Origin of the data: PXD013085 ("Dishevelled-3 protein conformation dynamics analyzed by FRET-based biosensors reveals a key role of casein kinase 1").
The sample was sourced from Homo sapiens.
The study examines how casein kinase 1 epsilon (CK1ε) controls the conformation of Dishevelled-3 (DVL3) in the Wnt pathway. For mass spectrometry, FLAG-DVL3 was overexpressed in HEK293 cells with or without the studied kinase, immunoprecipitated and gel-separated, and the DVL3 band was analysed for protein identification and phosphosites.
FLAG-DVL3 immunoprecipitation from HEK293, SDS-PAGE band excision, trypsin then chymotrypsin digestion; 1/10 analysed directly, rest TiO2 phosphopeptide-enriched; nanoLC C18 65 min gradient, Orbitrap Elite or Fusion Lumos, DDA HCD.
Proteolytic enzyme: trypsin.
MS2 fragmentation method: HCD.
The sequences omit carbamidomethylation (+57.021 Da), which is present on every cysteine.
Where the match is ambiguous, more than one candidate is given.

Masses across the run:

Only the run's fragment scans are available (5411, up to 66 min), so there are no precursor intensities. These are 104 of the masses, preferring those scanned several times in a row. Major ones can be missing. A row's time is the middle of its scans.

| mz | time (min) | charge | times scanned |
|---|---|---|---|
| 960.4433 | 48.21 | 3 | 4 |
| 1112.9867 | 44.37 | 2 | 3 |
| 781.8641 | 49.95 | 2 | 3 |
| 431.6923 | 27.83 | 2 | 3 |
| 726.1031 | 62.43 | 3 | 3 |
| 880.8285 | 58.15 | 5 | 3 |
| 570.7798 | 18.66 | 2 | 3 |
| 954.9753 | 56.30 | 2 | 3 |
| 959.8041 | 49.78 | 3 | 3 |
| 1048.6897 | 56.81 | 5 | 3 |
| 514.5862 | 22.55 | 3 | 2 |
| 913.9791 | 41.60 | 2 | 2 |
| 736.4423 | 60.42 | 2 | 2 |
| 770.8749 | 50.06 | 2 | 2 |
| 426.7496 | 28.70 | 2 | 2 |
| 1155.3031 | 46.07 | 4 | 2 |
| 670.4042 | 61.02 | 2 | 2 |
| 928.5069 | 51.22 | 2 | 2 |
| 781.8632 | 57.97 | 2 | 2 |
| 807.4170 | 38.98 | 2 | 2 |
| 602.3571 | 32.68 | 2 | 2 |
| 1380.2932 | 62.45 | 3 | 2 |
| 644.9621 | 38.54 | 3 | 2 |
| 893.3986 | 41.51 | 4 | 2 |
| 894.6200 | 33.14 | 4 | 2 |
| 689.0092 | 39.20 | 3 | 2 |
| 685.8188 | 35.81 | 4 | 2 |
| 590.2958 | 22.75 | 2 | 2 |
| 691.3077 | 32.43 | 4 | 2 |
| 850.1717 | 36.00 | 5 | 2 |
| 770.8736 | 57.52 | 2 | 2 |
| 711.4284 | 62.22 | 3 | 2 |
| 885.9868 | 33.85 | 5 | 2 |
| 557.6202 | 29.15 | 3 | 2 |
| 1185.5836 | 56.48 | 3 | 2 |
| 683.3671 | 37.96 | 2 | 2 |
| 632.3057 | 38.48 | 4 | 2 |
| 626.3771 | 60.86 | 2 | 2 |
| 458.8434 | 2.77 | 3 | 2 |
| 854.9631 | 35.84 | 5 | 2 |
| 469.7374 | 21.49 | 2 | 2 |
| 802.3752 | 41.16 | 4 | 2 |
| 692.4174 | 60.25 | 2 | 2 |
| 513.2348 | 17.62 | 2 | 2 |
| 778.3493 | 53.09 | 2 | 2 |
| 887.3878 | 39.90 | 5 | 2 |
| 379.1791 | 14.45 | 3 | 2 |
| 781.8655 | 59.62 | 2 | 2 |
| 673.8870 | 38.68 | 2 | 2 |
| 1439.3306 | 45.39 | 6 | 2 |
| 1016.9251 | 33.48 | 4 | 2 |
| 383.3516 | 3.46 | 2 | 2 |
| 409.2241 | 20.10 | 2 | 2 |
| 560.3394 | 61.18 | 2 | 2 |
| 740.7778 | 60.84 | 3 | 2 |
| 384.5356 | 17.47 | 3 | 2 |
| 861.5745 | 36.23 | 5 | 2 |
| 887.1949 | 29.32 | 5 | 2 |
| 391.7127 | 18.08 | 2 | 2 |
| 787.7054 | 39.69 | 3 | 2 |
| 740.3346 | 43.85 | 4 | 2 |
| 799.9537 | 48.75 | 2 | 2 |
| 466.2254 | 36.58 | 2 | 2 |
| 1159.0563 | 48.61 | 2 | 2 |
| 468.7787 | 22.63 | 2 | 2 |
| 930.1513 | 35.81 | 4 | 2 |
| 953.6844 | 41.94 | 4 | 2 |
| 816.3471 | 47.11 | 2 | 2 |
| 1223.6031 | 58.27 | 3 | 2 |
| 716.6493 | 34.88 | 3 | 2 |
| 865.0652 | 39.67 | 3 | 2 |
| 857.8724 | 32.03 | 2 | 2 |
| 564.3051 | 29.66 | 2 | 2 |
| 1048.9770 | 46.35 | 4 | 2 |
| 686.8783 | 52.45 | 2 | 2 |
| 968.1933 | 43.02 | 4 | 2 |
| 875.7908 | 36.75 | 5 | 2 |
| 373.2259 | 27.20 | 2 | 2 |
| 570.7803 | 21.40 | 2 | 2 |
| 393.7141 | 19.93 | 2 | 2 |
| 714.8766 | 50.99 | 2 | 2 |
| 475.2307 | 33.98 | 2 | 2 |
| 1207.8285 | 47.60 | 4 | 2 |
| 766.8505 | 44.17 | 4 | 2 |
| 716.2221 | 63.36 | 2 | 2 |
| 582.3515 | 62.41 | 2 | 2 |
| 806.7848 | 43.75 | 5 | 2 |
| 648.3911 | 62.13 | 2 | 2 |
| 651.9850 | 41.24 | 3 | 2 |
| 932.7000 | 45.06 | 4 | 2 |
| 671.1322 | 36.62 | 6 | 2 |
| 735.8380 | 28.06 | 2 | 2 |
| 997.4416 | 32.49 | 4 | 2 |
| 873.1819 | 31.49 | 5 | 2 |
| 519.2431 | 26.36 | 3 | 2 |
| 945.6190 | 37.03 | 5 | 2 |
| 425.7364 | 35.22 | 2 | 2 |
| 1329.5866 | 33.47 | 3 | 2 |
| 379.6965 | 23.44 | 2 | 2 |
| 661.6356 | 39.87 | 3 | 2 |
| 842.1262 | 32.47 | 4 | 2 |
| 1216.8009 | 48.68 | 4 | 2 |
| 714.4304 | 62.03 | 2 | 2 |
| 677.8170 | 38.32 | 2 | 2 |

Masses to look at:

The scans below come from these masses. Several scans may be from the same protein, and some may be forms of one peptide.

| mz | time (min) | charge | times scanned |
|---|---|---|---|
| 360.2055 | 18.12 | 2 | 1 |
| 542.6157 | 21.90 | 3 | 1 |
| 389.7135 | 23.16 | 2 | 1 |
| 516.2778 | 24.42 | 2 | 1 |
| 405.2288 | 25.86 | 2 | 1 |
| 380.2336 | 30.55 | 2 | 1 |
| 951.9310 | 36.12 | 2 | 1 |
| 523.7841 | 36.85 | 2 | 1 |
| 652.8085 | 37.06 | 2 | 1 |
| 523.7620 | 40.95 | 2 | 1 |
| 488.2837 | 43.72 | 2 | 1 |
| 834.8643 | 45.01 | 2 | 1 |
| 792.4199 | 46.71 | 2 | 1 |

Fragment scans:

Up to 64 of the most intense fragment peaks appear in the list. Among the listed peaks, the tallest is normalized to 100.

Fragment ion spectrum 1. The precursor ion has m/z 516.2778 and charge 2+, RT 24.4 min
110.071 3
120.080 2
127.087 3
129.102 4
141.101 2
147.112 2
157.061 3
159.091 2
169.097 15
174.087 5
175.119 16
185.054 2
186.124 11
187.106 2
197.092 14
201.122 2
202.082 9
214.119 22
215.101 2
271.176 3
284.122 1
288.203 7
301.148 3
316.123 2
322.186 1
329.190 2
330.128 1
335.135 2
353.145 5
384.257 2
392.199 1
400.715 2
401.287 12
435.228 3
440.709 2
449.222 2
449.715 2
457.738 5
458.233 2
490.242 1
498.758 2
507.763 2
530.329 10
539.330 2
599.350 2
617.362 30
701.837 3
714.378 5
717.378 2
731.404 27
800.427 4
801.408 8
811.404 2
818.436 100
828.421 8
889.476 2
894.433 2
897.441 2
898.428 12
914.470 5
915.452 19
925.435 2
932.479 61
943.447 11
Interpreted peaks: 174.087: internal NS-28; 175.119: y1; 186.124: a2; 197.092: b2-17; 202.082: internal NS; 214.119: b2; 271.176: y2-17; 284.122: b3-17; 288.203: y2; 301.148: b3; 316.123: internal NSN; 384.257: y3-17; 400.715: y7-18^2; 401.287: y3; 457.738: y8-18^2; 458.233: y8-17^2; 507.763: prec-17^2; 530.329: y4; 599.350: y5-18; 617.362: y5; 714.378: y6-17; 731.404: y6; 800.427: y7-18; 801.408: y7-17; 818.436: y7; 914.470: y8-18; 915.452: y8-17; 932.479: y8
Assignment: VNSNSELIR, 99%

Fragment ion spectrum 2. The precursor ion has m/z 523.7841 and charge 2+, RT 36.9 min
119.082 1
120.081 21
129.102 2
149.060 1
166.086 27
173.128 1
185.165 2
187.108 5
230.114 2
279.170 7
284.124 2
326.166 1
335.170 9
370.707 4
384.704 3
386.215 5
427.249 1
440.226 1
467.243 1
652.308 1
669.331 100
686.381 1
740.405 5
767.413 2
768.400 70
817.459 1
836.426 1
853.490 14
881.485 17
Interpreted peaks: 120.081: imm. F; 166.086: y1; 230.114: b2; 279.170: y2; 284.124: internal PAD; 326.166: b6-18^2; 335.170: b6^2; 384.704: b7^2; 386.215: b3; 440.226: internal RPAD; 652.308: b6-17; 669.331: b6; 740.405: a7; 768.400: b7; 817.459: y7; 853.490: a8; 881.485: b8
Assignment: TQRPADVIF, 99%

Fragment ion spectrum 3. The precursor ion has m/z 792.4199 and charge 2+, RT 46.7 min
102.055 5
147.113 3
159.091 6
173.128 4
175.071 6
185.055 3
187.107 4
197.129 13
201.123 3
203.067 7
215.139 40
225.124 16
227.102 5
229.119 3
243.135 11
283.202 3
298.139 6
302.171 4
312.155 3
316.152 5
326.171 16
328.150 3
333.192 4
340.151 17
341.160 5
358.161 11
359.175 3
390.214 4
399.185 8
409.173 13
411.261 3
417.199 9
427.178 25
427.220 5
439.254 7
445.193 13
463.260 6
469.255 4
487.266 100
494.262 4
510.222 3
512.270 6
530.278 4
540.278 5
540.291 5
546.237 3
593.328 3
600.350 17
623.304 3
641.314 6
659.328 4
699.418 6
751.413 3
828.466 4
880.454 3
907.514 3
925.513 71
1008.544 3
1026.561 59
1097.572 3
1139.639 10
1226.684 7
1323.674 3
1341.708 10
Interpreted peaks: 102.055: a1; 147.113: y1; 159.091: imm. W; 173.128: internal SI-28; 175.071: internal DS-28; 185.055: internal DS-18; 201.123: internal SI; 203.067: internal DS; 215.139: a2; 225.124: b2-18; 227.102: internal PE; 229.119: internal LD; 243.135: b2; 298.139: internal LDS-18; 302.171: internal SIT; 316.152: internal LDS; 326.171: internal PEV; 328.150: internal TPE; 333.192: y2; 340.151: b3-18; 341.160: internal PGW; 358.161: b3; 390.214: y3; 417.199: a4; 427.178: b4-18; 427.220: internal TPEV; 439.254: internal PEVL; 445.193: b4; 463.260: y8^2; 469.255: y4-18; 487.266: y4; 593.328: internal PEVLPG; 600.350: y5; 641.314: b6-18; 659.328: b6; 699.418: y6; 828.466: y7; 925.513: y8; 1008.544: y9-18; 1026.561: y9; 1097.572: b10; 1139.639: y10; 1226.684: y11; 1341.708: y12
Assignment: ELDSITPEVLPGWK, 99%

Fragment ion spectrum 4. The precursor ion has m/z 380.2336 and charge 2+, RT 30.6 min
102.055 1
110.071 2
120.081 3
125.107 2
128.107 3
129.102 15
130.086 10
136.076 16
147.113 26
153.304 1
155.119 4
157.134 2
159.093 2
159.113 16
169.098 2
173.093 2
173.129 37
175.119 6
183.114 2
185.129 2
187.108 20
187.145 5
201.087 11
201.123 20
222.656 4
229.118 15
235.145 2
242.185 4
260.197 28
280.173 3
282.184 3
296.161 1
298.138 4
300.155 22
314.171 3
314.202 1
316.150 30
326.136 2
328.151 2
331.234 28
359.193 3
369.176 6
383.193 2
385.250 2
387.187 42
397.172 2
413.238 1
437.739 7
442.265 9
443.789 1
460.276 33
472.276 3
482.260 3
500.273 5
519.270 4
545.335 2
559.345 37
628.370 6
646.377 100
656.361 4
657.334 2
Interpreted peaks: 102.055: imm. E; 129.102: y1-18; 130.086: y1-17; 147.113: y1; 157.134: internal AL-28; 159.113: internal SV-28; 169.098: internal SV-18; 173.093: internal EA-28; 173.129: a2; 183.114: b2-18; 185.129: internal AL; 187.108: internal SV; 201.087: internal EA; 201.123: b2; 229.118: internal VE; 242.185: y2-18; 260.197: y2; 280.173: y5^2; 282.184: b3-18; 296.161: internal EAL-18; 298.138: internal SVE-18; 300.155: internal VEA; 314.171: internal EAL; 316.150: internal SVE; 331.234: y3; 387.187: internal SVEA; 413.238: internal VEAL; 442.265: y4-18; 460.276: y4; 472.276: a5; 482.260: b5-18; 500.273: b5; 559.345: y5; 628.370: y6-18; 646.377: y6
Assignment: LSVEALK, 99%

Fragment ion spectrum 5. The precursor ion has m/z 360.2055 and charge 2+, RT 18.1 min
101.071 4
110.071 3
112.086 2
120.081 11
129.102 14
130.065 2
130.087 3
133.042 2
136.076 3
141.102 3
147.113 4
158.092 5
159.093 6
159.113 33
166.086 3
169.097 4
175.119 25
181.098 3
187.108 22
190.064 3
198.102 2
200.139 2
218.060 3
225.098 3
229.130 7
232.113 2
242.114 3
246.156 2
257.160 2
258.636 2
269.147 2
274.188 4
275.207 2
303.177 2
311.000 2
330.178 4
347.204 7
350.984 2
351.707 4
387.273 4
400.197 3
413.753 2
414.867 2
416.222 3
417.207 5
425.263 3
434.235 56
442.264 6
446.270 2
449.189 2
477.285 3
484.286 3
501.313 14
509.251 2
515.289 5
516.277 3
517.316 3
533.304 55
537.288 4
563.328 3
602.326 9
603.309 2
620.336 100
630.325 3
Interpreted peaks: 112.086: imm. R-17; 158.092: y1-17; 159.113: a2; 169.097: b2-18; 175.119: y1; 187.108: b2; 229.130: y2-17; 246.156: y2; 330.178: y3-17; 347.204: y3; 416.222: y4-18; 417.207: y4-17; 434.235: y4; 515.289: y5-18; 516.277: y5-17; 533.304: y5; 602.326: y6-18; 603.309: y6-17; 620.336: y6
Assignment: VSVSTAR, 99%

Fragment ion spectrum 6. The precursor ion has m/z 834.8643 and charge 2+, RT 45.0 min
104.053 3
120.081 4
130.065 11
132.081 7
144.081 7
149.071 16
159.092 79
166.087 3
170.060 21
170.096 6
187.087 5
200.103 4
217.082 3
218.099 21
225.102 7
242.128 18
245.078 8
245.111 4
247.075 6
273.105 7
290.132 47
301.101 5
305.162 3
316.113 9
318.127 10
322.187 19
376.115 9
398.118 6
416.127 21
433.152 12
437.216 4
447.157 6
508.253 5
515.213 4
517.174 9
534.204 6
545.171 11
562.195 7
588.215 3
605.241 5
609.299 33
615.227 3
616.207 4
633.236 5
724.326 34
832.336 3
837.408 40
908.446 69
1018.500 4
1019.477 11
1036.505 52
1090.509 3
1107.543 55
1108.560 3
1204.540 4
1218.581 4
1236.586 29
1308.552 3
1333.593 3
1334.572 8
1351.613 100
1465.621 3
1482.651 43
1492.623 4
Interpreted peaks: 104.053: imm. M; 120.081: imm. F; 159.092: imm. W; 166.087: y1; 200.103: internal AQ; 217.082: internal DT; 245.078: internal DE; 247.075: internal MD; 290.132: a2; 305.162: y2-17; 316.113: internal DEA; 318.127: b2; 322.187: y2; 376.115: internal MDE; 433.152: b3; 437.216: y3; 447.157: internal MDEA; 508.253: y4; 534.204: a4; 562.195: b4; 605.241: a5; 609.299: y5; 615.227: b5-18; 633.236: b5; 724.326: y6; 832.336: b7; 837.408: y7; 908.446: y8; 1018.500: y9-18; 1019.477: y9-17; 1036.505: y9; 1090.509: y10-17; 1107.543: y10; 1218.581: y11-18; 1236.586: y11; 1333.593: y12-18; 1351.613: y12; 1465.621: y13-17; 1482.651: y13
Assignment: WMDEAQALDTADRF, 90%

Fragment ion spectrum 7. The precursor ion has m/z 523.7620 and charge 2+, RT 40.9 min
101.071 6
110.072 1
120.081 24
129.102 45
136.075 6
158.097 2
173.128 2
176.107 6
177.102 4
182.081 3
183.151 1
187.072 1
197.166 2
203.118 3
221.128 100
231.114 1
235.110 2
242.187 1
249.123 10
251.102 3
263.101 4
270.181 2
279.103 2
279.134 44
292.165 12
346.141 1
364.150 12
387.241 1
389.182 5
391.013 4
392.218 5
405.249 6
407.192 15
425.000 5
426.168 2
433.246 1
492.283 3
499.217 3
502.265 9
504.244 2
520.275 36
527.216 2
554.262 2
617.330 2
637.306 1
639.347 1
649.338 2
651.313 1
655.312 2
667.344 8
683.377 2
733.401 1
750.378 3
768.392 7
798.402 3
Interpreted peaks: 120.081: imm. F; 136.075: imm. Y; 182.081: y1; 221.128: a2; 231.114: b2-18; 235.110: internal FD-28; 242.187: internal KI; 249.123: b2; 263.101: internal FD; 279.134: y2; 292.165: internal YK; 346.141: b3-18; 364.150: b3; 392.218: y3; 405.249: internal YKI; 407.192: internal DYK; 426.168: internal FDY; 499.217: a4; 520.275: internal DYKI; 527.216: b4; 554.262: internal FDYK; 655.312: b5; 683.377: y5; 750.378: b6-18; 768.392: b6; 798.402: y6
Assignment: TFDYKIPY, 99%

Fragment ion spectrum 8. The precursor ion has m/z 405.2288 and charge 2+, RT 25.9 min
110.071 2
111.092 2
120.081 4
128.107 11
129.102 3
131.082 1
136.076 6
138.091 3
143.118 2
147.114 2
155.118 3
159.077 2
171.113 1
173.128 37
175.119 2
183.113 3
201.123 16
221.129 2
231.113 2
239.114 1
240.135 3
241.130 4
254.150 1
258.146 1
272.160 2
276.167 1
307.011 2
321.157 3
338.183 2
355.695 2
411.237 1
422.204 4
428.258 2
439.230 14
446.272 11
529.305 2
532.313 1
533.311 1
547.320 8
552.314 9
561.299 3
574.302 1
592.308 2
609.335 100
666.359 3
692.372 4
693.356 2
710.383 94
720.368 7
Interpreted peaks: 136.076: imm. Y; 143.118: internal AV-28; 171.113: internal AV; 173.128: a2; 175.119: y1; 183.113: b2-18; 201.123: b2; 254.150: b3-18; 272.160: b3; 276.167: y2; 422.204: y3-17; 439.230: y3; 592.308: y5-17; 609.335: y5
Assignment: SIAVYTR, 95%

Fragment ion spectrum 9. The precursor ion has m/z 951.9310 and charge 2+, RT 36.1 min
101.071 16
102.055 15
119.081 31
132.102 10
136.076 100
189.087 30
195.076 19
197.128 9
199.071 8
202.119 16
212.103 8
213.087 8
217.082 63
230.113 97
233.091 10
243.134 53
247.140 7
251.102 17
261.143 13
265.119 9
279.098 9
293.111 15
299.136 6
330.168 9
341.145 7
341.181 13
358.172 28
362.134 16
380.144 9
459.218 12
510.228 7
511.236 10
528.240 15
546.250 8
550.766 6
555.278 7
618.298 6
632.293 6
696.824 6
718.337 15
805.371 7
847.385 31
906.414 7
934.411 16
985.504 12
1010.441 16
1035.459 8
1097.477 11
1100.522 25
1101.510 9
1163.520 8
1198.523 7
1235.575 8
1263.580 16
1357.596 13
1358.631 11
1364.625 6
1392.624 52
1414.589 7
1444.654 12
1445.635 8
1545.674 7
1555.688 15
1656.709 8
Interpreted peaks: 101.071: imm. Q; 102.055: imm. E; 132.102: y1; 136.076: imm. Y; 189.087: internal TS; 199.071: internal SE-18; 202.119: a2; 212.103: b2-18; 213.087: b2-17; 217.082: internal SE; 230.113: b2; 233.091: internal YS-18; 243.134: y2-18; 251.102: internal YS; 261.143: y2; 265.119: internal YE-28; 279.098: internal DY; 293.111: internal YE; 330.168: y3-18; 341.145: b3-17; 341.181: internal PDK; 358.172: b3; 362.134: internal EYS-18; 380.144: internal EYS; 459.218: b4; 511.236: y4; 528.240: b5-18; 546.250: b5; 550.766: b10^2; 555.278: internal PDKVD; 632.293: b11^2; 696.824: b12^2; 718.337: internal PDKVDY; 985.504: b9; 1100.522: b10; 1263.580: b11; 1357.596: y11; 1364.625: a12; 1392.624: b12; 1444.654: y12; 1545.674: y13; 1555.688: b13; 1656.709: y14-17
Assignment: TQQTSPDKVDYEYSEL, 99%

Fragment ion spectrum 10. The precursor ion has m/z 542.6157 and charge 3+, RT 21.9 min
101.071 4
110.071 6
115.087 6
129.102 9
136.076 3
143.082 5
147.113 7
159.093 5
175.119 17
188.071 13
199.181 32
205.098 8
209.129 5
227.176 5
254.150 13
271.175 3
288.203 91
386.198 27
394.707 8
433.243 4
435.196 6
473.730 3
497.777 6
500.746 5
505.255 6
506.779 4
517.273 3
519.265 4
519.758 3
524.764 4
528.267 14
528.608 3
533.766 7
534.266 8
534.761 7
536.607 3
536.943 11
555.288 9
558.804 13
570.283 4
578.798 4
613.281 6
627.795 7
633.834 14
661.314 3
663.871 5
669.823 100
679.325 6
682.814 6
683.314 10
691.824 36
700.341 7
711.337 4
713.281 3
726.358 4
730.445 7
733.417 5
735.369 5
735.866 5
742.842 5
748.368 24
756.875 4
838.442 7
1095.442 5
Interpreted peaks: 101.071: imm. Q; 175.119: y1; 199.181: a2; 227.176: b2; 271.175: y2-17; 288.203: y2; 386.198: y3-17; 394.707: y6^2; 497.777: b8^2; 500.746: y8^2; 517.273: y4; 536.607: prec-18^3; 536.943: prec-17^3; 555.288: b9^2; 570.283: y9-17^2; 578.798: y9^2; 627.795: y10-17^2; 661.314: b11-17^2; 669.823: b11^2; 691.824: y11-17^2; 700.341: y11^2; 713.281: internal PDRDND; 726.358: b12^2; 748.368: y12-17^2; 756.875: y12^2; 838.442: b7
Assignment: LIQDRPDRDNDLR, 99%

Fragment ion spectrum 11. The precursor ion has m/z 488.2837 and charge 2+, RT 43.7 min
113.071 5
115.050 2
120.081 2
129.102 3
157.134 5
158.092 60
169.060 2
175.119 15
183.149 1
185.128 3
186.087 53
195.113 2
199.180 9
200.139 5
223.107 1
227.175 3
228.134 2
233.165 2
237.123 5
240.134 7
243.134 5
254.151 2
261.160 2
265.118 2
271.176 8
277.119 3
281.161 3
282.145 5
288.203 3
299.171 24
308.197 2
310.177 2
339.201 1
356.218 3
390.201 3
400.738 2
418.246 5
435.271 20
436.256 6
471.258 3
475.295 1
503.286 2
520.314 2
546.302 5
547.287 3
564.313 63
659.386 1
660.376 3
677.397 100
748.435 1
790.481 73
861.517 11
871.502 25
Interpreted peaks: 120.081: imm. F; 157.134: internal AL-28; 158.092: a2; 169.060: b2-17; 175.119: y1; 185.128: internal AL; 186.087: b2; 199.180: internal LI-28; 227.175: internal LI; 233.165: internal FI-28; 243.134: internal IE; 261.160: internal FI; 271.176: a3; 277.119: internal EF; 281.161: b3-18; 282.145: b3-17; 288.203: y2; 299.171: b3; 339.201: y5^2; 356.218: internal LIE; 390.201: internal IEF; 418.246: y3-17; 435.271: y3; 503.286: internal LIEF; 546.302: y4-18; 547.287: y4-17; 564.313: y4; 659.386: y5-18; 660.376: y5-17; 677.397: y5; 790.481: y6; 861.517: y7
Assignment: NALIEFIR, 99%

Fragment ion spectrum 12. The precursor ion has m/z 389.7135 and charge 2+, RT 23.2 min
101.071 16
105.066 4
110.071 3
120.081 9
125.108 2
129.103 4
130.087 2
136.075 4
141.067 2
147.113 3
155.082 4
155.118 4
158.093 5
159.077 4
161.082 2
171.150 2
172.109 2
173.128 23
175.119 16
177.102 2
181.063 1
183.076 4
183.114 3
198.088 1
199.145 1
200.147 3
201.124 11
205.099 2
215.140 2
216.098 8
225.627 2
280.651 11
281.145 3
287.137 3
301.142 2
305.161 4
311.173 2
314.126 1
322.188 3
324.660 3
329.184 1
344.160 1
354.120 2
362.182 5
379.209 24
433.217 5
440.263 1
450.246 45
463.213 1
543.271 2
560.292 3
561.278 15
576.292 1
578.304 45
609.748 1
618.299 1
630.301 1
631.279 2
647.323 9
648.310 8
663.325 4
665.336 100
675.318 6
Interpreted peaks: 101.071: imm. Q; 120.081: imm. F; 158.093: y1-17; 173.128: a2; 175.119: y1; 177.102: internal GF-28; 183.114: b2-18; 198.088: internal SQ-18; 201.124: b2; 205.099: internal GF; 216.098: internal SQ; 225.627: y4^2; 281.145: y5-17^2; 287.137: internal SQA; 305.161: y2-17; 311.173: b3-18; 322.188: y2; 324.660: y6-17^2; 329.184: b3; 362.182: y3-17; 379.209: y3; 433.217: y4-17; 450.246: y4; 561.278: y5-17; 578.304: y5; 647.323: y6-18; 648.310: y6-17; 665.336: y6
Assignment: LSQAGFR, 99%

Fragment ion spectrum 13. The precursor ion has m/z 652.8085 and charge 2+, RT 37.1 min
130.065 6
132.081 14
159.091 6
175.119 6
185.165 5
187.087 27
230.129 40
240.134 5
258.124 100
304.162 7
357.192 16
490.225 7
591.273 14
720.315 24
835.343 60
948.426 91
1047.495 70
Interpreted peaks: 159.091: imm. W; 175.119: y1; 230.129: a2; 258.124: b2; 304.162: y2; 357.192: b3; 490.225: y4; 591.273: y5; 720.315: y6; 835.343: y7; 948.426: y8; 1047.495: y9
Assignment: AWVLDETGEER, 99%

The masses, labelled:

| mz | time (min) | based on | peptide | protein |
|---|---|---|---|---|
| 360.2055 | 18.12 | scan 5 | VSVSTAR | GTF3C4 |
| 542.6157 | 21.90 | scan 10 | LIQDRPDRDNDLR | MCM7 |
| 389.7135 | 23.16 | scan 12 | LSQAGFR | TRMT1L |
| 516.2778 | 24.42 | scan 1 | VNSNSELIR | AP2A1 (or a close relative) |
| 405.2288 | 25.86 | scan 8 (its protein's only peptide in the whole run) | SIAVYTR | SND1 (rests on one peptide) |
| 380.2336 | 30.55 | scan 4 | LSVEALK | IMMT |
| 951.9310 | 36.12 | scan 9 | TQQTSPDKVDYEYSEL | NAA15 |
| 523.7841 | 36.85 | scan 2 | TQRPADVIF | MCM7 |
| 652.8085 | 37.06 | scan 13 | AWVLDETGEER | HBS1L |
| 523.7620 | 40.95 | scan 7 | TFDYKIPY | SSRP1 |
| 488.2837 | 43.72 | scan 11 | NALIEFIR | TARS1 |
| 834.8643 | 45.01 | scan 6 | WMDEAQALDTADRF | NAA15 |
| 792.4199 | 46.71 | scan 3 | ELDSITPEVLPGWK | IMMT |

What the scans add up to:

- Scans 2 and 10: 2 peptides of DNA replication licensing factor MCM7 (MCM7, P33993). These scans cover residues 520-532 and 654-662 of its 719 residues.
- Scans 3 and 4: 2 peptides of MICOS complex subunit MIC60 (IMMT, Q16891). These scans cover residues 372-385 and 571-577 of its 758 residues.
- Scans 6 and 9: 2 peptides of N-alpha-acetyltransferase 15, NatA auxiliary subunit (NAA15, Q9BXJ9). These scans cover residues 177-192 and 430-443 of its 866 residues.